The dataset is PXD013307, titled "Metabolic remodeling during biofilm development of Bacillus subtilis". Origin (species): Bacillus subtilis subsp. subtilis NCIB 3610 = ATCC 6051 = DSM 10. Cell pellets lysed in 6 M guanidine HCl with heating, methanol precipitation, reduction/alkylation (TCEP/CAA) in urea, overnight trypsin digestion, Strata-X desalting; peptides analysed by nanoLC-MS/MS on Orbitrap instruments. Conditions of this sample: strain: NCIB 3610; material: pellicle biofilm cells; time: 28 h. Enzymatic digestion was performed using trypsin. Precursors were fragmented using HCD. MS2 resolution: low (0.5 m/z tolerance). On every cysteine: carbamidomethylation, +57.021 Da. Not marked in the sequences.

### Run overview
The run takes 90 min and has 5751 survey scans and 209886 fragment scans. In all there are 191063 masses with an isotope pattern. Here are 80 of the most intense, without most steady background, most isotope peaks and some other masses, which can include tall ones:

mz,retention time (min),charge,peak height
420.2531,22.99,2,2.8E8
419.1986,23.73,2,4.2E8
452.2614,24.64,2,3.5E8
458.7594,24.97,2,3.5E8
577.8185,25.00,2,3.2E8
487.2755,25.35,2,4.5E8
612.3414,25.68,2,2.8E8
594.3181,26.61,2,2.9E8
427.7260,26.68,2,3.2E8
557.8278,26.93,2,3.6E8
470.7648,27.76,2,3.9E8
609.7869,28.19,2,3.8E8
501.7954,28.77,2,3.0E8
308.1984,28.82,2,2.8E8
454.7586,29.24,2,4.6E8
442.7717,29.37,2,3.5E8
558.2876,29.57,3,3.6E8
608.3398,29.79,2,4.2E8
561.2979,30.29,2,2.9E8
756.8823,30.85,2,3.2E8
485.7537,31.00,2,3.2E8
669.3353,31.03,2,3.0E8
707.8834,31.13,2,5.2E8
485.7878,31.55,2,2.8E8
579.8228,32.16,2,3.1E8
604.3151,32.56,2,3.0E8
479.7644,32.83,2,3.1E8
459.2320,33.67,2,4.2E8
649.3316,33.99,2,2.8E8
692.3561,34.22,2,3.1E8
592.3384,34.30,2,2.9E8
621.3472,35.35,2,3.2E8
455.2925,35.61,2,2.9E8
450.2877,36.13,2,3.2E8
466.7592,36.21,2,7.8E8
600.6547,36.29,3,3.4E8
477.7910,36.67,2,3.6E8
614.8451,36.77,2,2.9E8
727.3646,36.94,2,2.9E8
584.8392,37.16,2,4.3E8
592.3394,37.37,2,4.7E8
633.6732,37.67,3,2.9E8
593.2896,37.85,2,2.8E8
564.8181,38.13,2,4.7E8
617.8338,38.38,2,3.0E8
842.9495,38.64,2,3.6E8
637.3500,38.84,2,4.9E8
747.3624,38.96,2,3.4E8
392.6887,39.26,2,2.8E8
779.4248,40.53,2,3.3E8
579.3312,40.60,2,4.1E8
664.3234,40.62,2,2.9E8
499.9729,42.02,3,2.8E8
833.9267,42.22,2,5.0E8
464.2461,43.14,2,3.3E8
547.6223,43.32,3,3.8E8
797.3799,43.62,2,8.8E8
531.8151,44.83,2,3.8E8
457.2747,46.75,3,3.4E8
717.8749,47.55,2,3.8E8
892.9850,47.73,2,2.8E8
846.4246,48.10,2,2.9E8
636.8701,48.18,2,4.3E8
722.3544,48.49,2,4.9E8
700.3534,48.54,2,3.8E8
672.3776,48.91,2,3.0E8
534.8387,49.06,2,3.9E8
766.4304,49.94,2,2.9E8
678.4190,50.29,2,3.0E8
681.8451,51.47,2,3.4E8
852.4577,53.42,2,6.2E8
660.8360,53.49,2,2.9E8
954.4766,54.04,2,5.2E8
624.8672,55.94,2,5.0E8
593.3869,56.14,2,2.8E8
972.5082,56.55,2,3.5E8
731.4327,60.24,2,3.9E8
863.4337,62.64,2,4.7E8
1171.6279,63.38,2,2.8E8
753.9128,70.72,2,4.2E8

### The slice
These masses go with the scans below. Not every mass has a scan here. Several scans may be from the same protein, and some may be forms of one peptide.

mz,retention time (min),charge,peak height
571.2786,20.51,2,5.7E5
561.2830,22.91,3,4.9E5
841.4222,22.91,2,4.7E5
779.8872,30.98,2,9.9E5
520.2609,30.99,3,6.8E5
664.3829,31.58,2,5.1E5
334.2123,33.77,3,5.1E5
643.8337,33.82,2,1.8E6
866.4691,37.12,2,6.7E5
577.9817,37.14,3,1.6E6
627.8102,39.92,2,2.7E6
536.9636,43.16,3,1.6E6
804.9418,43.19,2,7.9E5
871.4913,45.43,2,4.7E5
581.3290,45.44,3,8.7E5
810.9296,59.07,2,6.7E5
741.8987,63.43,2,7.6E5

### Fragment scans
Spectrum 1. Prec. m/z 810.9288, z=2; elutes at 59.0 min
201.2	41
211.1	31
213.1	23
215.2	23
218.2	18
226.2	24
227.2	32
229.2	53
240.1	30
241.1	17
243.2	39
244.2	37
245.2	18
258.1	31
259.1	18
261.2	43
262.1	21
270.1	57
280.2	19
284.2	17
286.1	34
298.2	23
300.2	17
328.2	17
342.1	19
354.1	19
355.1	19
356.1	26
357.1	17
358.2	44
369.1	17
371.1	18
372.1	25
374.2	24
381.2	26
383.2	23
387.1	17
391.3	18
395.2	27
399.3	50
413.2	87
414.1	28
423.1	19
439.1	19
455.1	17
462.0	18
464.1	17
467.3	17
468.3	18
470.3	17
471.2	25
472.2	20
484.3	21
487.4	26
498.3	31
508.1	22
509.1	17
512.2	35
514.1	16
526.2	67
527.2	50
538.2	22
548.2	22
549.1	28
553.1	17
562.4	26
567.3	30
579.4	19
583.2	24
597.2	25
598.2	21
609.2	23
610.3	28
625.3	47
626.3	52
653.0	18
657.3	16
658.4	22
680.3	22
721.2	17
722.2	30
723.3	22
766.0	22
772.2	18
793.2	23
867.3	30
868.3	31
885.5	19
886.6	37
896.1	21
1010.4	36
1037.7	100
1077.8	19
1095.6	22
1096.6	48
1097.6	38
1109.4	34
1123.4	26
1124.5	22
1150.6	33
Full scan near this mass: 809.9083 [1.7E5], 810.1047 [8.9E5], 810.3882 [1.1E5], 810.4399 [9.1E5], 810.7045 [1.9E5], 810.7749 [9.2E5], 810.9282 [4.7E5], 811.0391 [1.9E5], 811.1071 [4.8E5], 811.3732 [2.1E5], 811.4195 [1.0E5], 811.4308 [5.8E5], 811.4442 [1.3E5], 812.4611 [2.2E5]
Marked peaks:
423.1,y3
538.2,y4
867.3,y7
1037.7,y9
1150.6,y10
229.2,b2
358.2,b3
471.2,b4
211.1,b2-H2O
201.2,a2
Plausible peptides:
- VEELLGLTIDDFTR (90%)
Protein: Nuclease SbcCD subunit C (sbcC, O06714)

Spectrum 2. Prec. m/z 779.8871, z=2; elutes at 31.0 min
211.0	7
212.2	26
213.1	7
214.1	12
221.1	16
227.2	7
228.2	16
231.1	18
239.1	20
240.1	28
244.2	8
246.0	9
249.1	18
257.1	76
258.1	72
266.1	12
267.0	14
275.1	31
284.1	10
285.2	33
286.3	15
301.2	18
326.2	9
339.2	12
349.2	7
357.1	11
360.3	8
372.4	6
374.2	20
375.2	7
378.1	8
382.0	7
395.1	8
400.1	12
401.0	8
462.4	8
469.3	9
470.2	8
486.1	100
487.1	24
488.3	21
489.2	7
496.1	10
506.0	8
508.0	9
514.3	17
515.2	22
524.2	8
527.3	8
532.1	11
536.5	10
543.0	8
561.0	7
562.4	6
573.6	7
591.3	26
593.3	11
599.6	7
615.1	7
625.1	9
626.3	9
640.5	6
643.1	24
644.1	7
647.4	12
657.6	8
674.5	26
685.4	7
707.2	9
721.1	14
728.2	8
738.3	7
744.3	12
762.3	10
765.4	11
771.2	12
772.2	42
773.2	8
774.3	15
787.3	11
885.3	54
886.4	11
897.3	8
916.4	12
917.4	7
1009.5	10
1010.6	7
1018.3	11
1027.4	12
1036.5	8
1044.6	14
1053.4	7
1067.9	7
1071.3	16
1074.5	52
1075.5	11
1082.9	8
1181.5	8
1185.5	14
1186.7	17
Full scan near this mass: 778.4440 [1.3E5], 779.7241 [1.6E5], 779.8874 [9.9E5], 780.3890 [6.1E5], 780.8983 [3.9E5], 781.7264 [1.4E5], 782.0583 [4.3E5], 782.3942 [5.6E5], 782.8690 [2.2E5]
Marked peaks:
275.1,y2
374.2,y3
674.5,y5
787.3,y6
916.4,y7
1044.6,y8
1181.5,y9
591.3,y9++
249.1,b2
378.1,b3
515.2,b4
772.2,b6
885.3,b7
1071.3,b8
1185.5,b9
257.1,y2-H2O
357.1,y3-NH3
1027.4,y8-NH3
231.1,b2-H2O
625.1,b5-H2O
626.3,b5-NH3
1053.4,b8-H2O
221.1,a2
615.1,a5
643.1,b5 or b10++
375.2,y3 isotope
773.2,b6 isotope
886.4,b7 isotope
917.4,y7 isotope
Plausible peptides:
- FTEHQEIWNVQK (50%)
- FTEHQELWNVQK (50%)
The I/L forms fit the peaks equally well.
Protein: Nuclease SbcCD subunit C (sbcC, O06714)

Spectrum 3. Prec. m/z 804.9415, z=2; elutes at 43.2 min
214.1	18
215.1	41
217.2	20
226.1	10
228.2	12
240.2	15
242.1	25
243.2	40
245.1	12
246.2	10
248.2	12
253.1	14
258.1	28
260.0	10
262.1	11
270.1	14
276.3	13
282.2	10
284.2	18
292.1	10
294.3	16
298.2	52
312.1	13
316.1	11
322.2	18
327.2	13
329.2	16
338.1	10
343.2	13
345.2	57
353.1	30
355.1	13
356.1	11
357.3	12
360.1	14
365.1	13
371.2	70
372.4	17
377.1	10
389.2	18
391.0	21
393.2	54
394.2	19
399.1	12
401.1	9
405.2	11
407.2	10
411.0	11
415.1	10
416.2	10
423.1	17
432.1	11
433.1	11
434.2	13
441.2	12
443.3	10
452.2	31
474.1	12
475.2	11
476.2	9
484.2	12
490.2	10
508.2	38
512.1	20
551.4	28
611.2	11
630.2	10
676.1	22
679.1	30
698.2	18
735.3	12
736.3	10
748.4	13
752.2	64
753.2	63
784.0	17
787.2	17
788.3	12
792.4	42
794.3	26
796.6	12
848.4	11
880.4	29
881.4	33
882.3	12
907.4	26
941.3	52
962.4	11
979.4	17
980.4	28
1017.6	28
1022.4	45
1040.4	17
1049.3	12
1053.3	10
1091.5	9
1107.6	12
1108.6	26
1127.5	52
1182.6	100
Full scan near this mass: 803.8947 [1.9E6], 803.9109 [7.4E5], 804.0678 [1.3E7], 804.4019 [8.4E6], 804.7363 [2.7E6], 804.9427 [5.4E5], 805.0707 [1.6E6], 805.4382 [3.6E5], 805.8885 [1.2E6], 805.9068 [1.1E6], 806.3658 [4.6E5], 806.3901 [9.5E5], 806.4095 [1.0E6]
Marked peaks:
246.2,y2
393.2,y3
508.2,y4
752.2,y6
880.4,y7
979.4,y8
1107.6,y9
215.1,b2
389.2,b4
630.2,b6
284.2,b3-H2O
371.2,b4-H2O
484.2,b5-H2O
490.2,y4-H2O or y8++
394.2,y3 isotope
Plausible peptides:
- LTSSLQVKPFDFAR (99%)
Protein: Flagellar motor switch protein FliG (fliG, P23448)

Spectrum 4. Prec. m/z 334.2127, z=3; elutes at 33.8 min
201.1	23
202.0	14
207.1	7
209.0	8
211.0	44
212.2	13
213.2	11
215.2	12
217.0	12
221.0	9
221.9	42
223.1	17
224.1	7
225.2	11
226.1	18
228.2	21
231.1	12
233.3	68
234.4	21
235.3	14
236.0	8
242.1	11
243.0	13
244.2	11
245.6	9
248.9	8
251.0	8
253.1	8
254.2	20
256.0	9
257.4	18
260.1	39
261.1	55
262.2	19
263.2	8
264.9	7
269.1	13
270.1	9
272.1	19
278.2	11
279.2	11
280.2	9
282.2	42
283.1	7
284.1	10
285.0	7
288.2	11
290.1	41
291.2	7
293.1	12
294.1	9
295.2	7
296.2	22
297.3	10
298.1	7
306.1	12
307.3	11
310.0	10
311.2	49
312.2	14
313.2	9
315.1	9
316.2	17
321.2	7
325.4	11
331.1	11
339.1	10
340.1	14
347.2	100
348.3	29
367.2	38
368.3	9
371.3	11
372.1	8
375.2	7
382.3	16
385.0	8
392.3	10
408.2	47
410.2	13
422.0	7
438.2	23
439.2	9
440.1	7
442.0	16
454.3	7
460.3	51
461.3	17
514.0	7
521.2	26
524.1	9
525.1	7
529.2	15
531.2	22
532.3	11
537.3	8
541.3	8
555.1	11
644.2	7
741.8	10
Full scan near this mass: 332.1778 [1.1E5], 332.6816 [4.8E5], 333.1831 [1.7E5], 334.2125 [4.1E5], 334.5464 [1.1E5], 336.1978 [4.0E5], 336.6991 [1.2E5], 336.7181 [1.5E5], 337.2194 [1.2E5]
Marked peaks:
347.2,y3
460.3,y4
541.3,b5
242.1,b2-H2O or y2-H2O
260.1,y2 or b2
371.3,y7++ or b7++
461.3,y4 isotope
Plausible peptides:
- MKPIALSIK (95%)
Protein: Nuclease SbcCD subunit C (sbcC, O06714)

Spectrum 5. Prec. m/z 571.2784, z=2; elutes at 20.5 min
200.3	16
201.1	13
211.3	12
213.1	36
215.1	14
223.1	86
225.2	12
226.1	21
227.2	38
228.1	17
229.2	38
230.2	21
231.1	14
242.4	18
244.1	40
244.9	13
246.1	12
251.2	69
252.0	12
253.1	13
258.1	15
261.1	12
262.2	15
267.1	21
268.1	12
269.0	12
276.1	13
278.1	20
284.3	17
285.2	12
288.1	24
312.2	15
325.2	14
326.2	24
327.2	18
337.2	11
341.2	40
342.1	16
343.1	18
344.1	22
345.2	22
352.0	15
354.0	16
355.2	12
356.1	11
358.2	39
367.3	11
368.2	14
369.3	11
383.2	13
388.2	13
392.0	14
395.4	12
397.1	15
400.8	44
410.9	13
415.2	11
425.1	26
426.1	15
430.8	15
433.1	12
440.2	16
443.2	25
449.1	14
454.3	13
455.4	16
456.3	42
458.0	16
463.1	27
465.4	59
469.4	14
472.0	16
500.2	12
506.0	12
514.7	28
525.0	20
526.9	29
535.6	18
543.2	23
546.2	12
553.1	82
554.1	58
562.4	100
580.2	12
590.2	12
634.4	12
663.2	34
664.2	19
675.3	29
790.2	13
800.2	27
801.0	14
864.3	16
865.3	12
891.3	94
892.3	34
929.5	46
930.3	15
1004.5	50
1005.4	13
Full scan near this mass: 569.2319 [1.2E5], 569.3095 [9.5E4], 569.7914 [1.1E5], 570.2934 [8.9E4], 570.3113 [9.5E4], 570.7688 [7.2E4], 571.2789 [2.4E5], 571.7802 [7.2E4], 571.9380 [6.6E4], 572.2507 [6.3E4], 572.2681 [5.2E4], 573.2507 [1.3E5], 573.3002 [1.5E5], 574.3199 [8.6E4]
Marked peaks:
546.2,y4
675.3,y5
790.2,y6
891.3,y7
1004.5,y8
251.2,b2
352.0,b3
223.1,a2
562.4,precursor-H2O++
892.3,y7 isotope
1005.4,y8 isotope
Plausible peptides:
- HLTDEEIER (40%)
- other (60%)
Protein: Flagellar motor switch protein FliG (fliG, P23448), if the peptide is right

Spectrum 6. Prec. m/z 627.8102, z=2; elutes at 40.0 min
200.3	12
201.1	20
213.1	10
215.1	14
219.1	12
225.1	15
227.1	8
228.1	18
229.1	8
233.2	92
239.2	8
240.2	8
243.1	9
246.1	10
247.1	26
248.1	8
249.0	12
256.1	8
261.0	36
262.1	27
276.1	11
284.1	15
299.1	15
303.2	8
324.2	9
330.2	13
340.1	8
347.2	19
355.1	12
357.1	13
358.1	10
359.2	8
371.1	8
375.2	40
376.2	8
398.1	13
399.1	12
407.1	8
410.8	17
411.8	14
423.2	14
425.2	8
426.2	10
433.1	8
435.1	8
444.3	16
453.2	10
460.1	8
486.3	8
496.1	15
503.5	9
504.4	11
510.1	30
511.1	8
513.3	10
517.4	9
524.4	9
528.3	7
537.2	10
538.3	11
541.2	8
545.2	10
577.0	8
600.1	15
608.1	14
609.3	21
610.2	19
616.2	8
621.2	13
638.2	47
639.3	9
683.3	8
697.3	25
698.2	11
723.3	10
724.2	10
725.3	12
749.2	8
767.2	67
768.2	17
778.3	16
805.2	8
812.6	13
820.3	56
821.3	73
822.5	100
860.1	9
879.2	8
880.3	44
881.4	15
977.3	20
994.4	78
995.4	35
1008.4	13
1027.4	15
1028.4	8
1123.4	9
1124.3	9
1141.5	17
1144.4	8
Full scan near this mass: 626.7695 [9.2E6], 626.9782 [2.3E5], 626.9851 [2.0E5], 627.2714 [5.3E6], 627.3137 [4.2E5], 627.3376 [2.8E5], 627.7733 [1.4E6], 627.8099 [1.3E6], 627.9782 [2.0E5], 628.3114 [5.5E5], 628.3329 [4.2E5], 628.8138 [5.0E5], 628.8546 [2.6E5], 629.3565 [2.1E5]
Marked peaks:
510.1,y4
638.2,y5
767.2,y6
880.3,y7
994.4,y8
1141.5,y9
261.0,b2
375.2,b3
749.2,y6-H2O
243.1,b2-H2O
357.1,b3-H2O
233.2,a2
347.2,y3 or a3
376.2,b3 isotope
511.1,y4 isotope
639.3,y5 isotope
768.2,y6 isotope
881.4,y7 isotope
995.4,y8 isotope
Plausible peptides:
- LFNLEQYGDR (99%)
Protein: Nuclease SbcCD subunit C (sbcC, O06714)

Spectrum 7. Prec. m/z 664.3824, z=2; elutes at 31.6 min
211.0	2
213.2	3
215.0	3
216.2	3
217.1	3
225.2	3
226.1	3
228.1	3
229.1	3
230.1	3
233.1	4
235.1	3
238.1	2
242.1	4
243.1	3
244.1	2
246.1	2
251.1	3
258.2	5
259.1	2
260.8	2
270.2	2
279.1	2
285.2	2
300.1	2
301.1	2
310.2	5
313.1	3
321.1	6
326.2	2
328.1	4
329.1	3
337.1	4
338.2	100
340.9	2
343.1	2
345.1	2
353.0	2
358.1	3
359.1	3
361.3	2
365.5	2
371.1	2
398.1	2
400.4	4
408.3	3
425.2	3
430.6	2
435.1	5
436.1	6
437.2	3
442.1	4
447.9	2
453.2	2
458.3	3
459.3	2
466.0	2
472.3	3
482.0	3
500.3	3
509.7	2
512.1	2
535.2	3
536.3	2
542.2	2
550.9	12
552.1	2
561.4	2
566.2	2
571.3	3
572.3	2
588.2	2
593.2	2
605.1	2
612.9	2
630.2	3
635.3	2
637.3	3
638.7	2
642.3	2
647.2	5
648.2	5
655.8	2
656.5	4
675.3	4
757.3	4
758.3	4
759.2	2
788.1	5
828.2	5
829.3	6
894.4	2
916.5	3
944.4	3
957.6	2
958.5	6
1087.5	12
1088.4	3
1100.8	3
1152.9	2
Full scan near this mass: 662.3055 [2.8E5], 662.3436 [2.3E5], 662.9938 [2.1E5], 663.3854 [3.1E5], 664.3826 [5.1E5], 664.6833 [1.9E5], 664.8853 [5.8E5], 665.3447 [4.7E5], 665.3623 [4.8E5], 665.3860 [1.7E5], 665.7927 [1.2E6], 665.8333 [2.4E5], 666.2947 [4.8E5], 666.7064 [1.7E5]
Marked peaks:
246.1,y2
359.1,y3
458.3,y4
242.1,b2
371.1,b3
343.1,a3
Plausible peptides:
- KLEEAGEIVIAR (90%)
Protein: Flagellar motor switch protein FliG (fliG, P23448)

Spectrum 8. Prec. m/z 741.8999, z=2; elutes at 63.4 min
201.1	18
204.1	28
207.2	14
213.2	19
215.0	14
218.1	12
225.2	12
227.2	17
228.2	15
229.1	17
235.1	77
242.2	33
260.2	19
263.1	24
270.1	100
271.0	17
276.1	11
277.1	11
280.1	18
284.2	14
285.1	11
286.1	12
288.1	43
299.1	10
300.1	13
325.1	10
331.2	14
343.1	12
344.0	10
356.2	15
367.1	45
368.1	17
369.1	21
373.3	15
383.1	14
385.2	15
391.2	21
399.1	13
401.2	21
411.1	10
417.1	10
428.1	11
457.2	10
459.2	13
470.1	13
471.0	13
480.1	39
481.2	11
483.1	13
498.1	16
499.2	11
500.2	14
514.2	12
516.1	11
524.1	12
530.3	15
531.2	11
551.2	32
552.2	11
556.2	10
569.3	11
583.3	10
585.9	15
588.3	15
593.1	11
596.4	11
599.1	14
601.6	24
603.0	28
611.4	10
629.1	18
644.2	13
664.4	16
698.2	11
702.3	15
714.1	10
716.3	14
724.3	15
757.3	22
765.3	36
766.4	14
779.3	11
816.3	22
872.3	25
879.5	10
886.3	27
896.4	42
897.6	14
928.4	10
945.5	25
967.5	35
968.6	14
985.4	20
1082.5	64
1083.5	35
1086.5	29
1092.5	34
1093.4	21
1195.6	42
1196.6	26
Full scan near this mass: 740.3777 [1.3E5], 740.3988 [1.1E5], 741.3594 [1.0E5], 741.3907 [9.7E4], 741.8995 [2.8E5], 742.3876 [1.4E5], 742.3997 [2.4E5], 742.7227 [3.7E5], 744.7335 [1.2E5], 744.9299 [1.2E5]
Marked peaks:
204.1,y2
367.1,y3
480.1,y4
551.2,y5
664.4,y6
765.3,y7
896.4,y8
967.5,y9
1082.5,y10
1195.6,y11
288.1,b3
401.2,b4
516.1,b5
270.1,b3-H2O
498.1,b5-H2O
569.3,b6-H2O
985.4,b10-H2O
260.2,a3
383.1,b4-H2O or y7++
481.2,y4 isotope
552.2,y5 isotope
766.4,y7 isotope
897.6,y8 isotope
968.6,y9 isotope
1083.5,y10 isotope
1196.6,y11 isotope
Plausible peptides:
- SSILDAMTLALYGK (99%)
Protein: Nuclease SbcCD subunit C (sbcC, O06714)

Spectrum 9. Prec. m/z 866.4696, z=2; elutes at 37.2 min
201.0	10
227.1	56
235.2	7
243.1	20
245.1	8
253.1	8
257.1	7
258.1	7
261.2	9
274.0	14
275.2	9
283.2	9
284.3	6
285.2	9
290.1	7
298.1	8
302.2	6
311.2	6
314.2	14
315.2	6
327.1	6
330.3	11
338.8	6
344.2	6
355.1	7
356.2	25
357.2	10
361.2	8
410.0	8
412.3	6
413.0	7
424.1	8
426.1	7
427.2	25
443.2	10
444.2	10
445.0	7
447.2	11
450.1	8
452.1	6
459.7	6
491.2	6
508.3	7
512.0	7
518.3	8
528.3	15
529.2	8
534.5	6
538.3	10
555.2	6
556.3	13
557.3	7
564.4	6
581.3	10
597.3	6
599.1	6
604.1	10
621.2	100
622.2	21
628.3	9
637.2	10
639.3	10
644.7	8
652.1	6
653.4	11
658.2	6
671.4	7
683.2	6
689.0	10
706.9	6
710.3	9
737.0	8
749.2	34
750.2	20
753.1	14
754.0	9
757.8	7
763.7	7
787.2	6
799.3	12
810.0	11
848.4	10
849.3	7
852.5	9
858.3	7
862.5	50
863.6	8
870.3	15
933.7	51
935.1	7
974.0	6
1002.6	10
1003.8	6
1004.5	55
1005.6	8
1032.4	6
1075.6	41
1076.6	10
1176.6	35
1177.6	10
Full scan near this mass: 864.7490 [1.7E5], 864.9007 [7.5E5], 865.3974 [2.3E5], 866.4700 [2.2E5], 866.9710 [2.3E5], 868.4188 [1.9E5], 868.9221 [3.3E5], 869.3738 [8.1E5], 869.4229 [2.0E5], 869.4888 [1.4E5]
Marked peaks:
290.1,y2
361.2,y3
621.2,y5
749.2,y6
862.5,y7
933.7,y8
1004.5,y9
1075.6,y10
1176.6,y11
653.4,y12++
689.0,y13++
810.0,y15++
227.1,b2
356.2,b3
427.2,b4
556.3,b5
799.3,b8
870.3,b9
344.2,y3-NH3
639.3,b6-H2O
710.3,b7-H2O
528.3,a5
538.3,b5-H2O or y10++
622.2,y5 isotope
750.2,y6 isotope
863.6,y7 isotope
1005.6,y9 isotope
1076.6,y10 isotope
1177.6,y11 isotope
Plausible peptides:
- LLEAETAAALKPYADR (99%)
Protein: Nuclease SbcCD subunit C (sbcC, O06714)

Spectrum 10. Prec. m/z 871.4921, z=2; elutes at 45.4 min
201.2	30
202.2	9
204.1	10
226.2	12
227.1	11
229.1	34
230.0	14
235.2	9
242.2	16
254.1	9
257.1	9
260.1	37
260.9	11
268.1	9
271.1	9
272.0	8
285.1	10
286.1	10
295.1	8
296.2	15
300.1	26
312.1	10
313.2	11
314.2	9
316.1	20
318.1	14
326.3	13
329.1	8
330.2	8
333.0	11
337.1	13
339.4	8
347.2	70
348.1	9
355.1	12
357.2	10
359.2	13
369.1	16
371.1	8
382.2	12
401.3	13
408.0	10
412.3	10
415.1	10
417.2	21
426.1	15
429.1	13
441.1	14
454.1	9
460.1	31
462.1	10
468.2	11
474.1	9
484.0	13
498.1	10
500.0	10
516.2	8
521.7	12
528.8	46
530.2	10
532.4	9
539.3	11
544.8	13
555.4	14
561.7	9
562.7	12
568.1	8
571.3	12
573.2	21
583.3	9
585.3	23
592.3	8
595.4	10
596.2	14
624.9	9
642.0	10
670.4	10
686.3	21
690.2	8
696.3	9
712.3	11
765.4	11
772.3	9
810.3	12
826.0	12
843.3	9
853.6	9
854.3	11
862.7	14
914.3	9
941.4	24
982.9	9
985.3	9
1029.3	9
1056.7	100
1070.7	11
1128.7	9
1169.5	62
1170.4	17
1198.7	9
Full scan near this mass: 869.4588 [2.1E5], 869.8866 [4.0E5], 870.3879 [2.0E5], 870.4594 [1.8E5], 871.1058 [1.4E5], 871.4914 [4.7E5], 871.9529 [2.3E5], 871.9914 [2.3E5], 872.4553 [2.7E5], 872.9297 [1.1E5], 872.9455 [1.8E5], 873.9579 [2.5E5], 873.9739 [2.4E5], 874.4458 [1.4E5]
Marked peaks:
260.1,y2
347.2,y3
460.1,y4
573.2,y5
686.3,y6
369.1,b3
484.0,b4
583.3,b5
712.3,b6
941.4,b8
1056.7,b9
528.8,b9++
1169.5,b10
862.7,precursor-H2O++
1170.4,b10 isotope
Plausible peptides:
- VIRDVENDDLLLSLK (99%)
Protein: Flagellar motor switch protein FliG (fliG, P23448)

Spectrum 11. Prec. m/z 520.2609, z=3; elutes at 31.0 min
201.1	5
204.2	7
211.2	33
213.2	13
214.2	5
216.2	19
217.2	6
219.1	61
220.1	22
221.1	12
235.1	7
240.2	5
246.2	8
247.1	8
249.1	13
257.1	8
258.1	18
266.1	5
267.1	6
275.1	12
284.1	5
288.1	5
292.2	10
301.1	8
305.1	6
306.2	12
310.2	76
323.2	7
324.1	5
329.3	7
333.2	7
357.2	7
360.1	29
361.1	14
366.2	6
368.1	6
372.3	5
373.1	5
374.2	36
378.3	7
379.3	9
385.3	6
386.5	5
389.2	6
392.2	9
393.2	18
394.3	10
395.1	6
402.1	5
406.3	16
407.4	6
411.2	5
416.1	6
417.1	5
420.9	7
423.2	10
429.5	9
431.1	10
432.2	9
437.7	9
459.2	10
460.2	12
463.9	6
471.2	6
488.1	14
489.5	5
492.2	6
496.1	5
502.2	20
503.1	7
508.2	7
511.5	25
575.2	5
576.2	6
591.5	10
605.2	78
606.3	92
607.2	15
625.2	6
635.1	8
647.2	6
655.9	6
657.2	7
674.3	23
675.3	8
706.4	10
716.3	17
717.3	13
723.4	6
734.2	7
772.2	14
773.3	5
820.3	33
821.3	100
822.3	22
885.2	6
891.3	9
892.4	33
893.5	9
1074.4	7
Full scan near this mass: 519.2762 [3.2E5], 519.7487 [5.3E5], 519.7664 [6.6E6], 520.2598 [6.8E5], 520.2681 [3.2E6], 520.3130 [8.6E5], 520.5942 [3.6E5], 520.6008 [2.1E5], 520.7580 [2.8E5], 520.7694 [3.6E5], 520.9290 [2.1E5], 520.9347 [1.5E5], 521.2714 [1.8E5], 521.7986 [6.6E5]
Marked peaks:
275.1,y2
374.2,y3
488.1,y4
674.3,y5
459.2,y7++
591.5,y9++
655.9,y10++
437.7,y10+++
706.4,y11++
249.1,b2
772.2,b6
885.2,b7
257.1,y2-H2O
360.1,b3-H2O
625.2,b5-H2O
258.1,b4++ or y2-NH3
675.3,y5 isotope
773.3,b6 isotope
Plausible peptides:
- FTEHQEIWNVQK (50%)
- FTEHQELWNVQK (50%)
The I/L forms fit the peaks equally well.
Protein: Nuclease SbcCD subunit C (sbcC, O06714)

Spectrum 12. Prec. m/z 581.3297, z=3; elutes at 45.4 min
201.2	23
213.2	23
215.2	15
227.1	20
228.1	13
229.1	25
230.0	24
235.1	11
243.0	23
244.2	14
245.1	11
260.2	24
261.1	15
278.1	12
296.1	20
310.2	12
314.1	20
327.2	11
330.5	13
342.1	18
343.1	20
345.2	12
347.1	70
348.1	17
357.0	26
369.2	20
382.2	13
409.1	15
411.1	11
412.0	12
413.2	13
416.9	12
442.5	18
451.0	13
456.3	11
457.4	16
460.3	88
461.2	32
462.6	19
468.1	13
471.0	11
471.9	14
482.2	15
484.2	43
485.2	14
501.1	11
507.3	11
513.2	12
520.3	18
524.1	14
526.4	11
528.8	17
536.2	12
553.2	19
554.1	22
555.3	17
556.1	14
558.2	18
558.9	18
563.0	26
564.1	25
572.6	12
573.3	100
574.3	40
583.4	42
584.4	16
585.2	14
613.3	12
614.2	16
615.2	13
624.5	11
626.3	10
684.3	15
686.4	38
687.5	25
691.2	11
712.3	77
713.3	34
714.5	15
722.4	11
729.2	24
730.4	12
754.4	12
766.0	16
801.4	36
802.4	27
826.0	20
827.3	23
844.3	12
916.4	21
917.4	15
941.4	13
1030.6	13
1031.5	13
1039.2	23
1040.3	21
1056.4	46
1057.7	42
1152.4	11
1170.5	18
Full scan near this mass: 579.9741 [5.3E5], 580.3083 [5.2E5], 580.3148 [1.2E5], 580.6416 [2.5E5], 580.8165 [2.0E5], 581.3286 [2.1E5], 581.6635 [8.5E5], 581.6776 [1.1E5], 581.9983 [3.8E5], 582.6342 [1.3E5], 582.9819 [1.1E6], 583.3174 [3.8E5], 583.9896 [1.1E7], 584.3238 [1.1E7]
Same neutral mass as scan 10, at another charge and at about the same time. Shared peaks include that scan's b8, b9, b9++, y2, y3, y4, y5 and y6.
Marked peaks:
260.2,y2
347.1,y3
460.3,y4
573.3,y5
686.4,y6
801.4,y7
916.4,y8
1030.6,y9
213.2,b2
369.2,b3
484.2,b4
583.4,b5
712.3,b6
941.4,b8
1056.4,b9
528.8,b9++
456.3,a4
461.2,y4 isotope
485.2,b4 isotope
574.3,y5 isotope
584.4,b5 isotope
713.3,b6 isotope
917.4,y8 isotope
Plausible peptides:
- VIRDVENDDLLLSLK (99%)
Protein: Flagellar motor switch protein FliG (fliG, P23448)

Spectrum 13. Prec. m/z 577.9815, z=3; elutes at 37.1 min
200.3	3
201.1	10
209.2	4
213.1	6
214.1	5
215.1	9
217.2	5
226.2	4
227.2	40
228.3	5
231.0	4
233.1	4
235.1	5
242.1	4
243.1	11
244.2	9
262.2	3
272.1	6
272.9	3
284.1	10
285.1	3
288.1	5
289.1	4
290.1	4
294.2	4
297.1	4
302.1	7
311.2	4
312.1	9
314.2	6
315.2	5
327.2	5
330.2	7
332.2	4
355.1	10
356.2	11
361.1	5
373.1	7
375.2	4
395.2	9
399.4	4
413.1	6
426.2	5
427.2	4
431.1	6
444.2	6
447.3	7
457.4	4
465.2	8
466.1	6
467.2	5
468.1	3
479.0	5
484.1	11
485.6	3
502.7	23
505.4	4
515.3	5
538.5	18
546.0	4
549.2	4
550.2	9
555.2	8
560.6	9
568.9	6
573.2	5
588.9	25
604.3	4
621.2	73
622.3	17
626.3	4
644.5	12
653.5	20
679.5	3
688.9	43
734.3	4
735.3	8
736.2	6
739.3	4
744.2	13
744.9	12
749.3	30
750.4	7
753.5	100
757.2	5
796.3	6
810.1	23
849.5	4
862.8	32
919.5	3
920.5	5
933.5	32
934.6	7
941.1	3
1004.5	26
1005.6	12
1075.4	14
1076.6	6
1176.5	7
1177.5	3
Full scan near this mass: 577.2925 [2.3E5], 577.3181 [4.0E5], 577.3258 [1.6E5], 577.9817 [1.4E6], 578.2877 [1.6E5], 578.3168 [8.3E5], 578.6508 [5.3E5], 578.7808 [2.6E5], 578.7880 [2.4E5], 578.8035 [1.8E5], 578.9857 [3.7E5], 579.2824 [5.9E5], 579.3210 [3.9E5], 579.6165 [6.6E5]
Same neutral mass as scan 9, in a different charge state and at about the same time. Shared peaks include that scan's y5, y6, y8, y9, y10, y12++, y13++ and y15++.
Marked peaks:
361.1,y3
621.2,y5
749.3,y6
933.5,y8
312.1,y8+++
1004.5,y9
1075.4,y10
538.5,y10++
588.9,y11++
653.5,y12++
688.9,y13++
753.5,y14++
810.1,y15++
227.2,b2
356.2,b3
272.1,y2-H2O
604.3,y5-NH3
644.5,y12-H2O++
209.2,b2-H2O
502.7,y9++ or y14+++
622.3,y5 isotope
750.4,y6 isotope
934.6,y8 isotope
1005.6,y9 isotope
1076.6,y10 isotope
Plausible peptides:
- LLEAETAAALKPYADR (99%)
Protein: Nuclease SbcCD subunit C (sbcC, O06714)

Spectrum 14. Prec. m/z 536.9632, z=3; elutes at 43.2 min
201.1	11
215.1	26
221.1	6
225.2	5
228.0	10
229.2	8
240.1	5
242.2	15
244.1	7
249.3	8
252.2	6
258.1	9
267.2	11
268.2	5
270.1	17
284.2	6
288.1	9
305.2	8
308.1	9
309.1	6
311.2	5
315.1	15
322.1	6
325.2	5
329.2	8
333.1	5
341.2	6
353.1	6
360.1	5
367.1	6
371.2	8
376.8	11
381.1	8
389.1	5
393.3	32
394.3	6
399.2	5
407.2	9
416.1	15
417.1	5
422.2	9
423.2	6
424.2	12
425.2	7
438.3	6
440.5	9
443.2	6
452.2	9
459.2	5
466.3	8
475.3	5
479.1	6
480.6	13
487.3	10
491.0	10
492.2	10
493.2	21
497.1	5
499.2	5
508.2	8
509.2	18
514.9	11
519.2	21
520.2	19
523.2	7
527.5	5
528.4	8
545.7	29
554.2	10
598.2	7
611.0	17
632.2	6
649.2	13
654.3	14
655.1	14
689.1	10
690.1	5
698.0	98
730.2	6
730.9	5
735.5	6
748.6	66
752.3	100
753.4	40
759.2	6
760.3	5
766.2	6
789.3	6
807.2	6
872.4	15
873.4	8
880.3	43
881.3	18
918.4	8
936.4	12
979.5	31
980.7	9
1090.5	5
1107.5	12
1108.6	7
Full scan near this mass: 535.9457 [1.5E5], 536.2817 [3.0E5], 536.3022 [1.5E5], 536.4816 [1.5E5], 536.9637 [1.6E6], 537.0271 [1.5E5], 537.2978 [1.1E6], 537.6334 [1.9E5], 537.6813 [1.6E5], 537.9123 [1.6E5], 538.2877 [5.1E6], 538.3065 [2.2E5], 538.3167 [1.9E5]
The same neutral mass as scan 3, in a different charge state and at about the same time. Recurring here: scan 3's b2, b4, y3, y4, y6, y7, y8 and y9.
Marked peaks:
393.3,y3
508.2,y4
752.3,y6
376.8,y6++
880.3,y7
979.5,y8
1107.5,y9
554.2,y9++
611.0,y10++
654.3,y11++
698.0,y12++
748.6,y13++
215.1,b2
389.1,b4
228.0,y2-H2O
284.2,b3-H2O
371.2,b4-H2O
394.3,y3 isotope
753.4,y6 isotope
881.3,y7 isotope
980.7,y8 isotope
1108.6,y9 isotope
Plausible peptides:
- LTSSLQVKPFDFAR (99%)
Protein: Flagellar motor switch protein FliG (fliG, P23448)

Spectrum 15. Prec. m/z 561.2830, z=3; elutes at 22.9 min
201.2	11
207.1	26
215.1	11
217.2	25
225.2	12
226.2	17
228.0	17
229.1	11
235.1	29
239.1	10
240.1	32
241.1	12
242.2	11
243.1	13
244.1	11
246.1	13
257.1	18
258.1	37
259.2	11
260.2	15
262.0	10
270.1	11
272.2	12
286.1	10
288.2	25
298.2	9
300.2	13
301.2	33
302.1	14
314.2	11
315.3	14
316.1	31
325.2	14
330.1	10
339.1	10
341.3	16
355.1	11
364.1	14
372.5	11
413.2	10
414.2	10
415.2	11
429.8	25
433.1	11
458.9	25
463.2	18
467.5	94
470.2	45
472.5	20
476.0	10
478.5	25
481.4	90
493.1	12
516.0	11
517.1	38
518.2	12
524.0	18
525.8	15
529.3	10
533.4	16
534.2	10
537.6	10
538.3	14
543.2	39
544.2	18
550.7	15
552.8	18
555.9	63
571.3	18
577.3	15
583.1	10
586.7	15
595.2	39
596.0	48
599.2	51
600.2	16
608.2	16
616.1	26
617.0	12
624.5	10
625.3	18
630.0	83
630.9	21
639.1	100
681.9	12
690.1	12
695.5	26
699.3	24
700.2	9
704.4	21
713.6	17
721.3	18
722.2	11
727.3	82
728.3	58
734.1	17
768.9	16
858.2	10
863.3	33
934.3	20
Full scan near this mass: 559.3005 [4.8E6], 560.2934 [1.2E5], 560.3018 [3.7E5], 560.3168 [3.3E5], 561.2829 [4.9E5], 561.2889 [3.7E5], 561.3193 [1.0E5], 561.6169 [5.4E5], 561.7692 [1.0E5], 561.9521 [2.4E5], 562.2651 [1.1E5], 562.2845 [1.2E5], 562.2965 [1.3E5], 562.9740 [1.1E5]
Marked peaks:
493.1,y4
608.2,y5
721.3,y6
429.8,y7++
270.1,b2
341.3,b3
470.2,b4
599.2,b5
300.2,b5++
727.3,b6
481.4,b8++
595.2,b10++
639.1,b11++
704.4,b12++
600.2,b5 isotope
722.2,y6 isotope
Plausible peptides:
- RLAEEQPHIDSMQK (99%)
Protein: Nuclease SbcCD subunit C (sbcC, O06714)

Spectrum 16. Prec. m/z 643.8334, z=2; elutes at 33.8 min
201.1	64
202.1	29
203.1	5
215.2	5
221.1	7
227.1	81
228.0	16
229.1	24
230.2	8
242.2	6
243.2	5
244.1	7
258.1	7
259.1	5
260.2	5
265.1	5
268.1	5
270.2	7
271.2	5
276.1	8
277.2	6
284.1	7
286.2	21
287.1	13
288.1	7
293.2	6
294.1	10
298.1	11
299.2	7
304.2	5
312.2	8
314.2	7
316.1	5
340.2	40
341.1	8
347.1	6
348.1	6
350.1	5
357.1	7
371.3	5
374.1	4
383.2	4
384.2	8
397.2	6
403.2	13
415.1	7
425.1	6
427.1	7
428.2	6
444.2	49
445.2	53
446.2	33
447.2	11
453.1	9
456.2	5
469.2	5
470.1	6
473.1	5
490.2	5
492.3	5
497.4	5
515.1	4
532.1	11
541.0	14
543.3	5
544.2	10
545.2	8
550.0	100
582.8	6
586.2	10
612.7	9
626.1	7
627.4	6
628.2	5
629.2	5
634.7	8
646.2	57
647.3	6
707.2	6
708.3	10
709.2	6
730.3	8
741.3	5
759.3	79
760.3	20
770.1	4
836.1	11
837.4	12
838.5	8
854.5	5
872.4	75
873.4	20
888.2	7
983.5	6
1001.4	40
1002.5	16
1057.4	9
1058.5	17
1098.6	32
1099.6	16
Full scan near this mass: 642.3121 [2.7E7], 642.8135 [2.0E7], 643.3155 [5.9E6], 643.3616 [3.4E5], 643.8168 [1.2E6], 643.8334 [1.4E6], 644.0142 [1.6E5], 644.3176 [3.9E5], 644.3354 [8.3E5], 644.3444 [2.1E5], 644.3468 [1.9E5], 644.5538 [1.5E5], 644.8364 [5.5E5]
Marked peaks:
304.2,y2
403.2,y3
532.1,y4
646.2,y5
759.3,y6
872.4,y7
1001.4,y8
1098.6,y9
550.0,y9++
286.2,b3
415.1,b4
629.2,y5-NH3
741.3,y6-H2O
854.5,y7-H2O
541.0,y9-H2O++
268.1,b3-H2O
397.2,b4-H2O
258.1,a3
647.3,y5 isotope
760.3,y6 isotope
873.4,y7 isotope
1002.5,y8 isotope
1099.6,y9 isotope
Plausible peptides:
- TSPEIINEVER (99%)
Protein: Flagellar motor switch protein FliG (fliG, P23448)

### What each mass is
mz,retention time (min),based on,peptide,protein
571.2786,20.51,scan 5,HLTDEEIER (only a guess),"fliG, if the peptide is right"
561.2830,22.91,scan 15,RLAEEQPHIDSMQK,sbcC
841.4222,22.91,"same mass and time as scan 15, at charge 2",RLAEEQPHIDSMQK,sbcC
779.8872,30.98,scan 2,FTEHQEIWNVQK (I or L uncertain),sbcC
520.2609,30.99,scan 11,FTEHQEIWNVQK (I or L uncertain),sbcC
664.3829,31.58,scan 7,KLEEAGEIVIAR,fliG
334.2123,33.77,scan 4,MKPIALSIK,sbcC
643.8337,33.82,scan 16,TSPEIINEVER,fliG
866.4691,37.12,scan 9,LLEAETAAALKPYADR,sbcC
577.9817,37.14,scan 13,LLEAETAAALKPYADR,sbcC
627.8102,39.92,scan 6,LFNLEQYGDR,sbcC
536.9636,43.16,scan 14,LTSSLQVKPFDFAR,fliG
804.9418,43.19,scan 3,LTSSLQVKPFDFAR,fliG
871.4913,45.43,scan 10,VIRDVENDDLLLSLK,fliG
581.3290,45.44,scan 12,VIRDVENDDLLLSLK,fliG
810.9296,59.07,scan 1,VEELLGLTIDDFTR,sbcC
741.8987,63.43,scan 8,SSILDAMTLALYGK,sbcC

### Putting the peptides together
- Scans 1, 2, 4, 6, 8, 9, 11, 13 and 15: 7 peptides of Nuclease SbcCD subunit C (sbcC, O06714). These scans cover residues 1-9, 42-55, 132-145, 172-181, 243-254, 265-278 and 280-295 of its 1130 residues.
- Scans 3, 7, 10, 12, 14 and 16: 4 peptides of Flagellar motor switch protein FliG (fliG, P23448). These scans cover residues 102-115, 171-181, 255-269 and 319-330 of its 338 residues. Scan 5 may belong here too.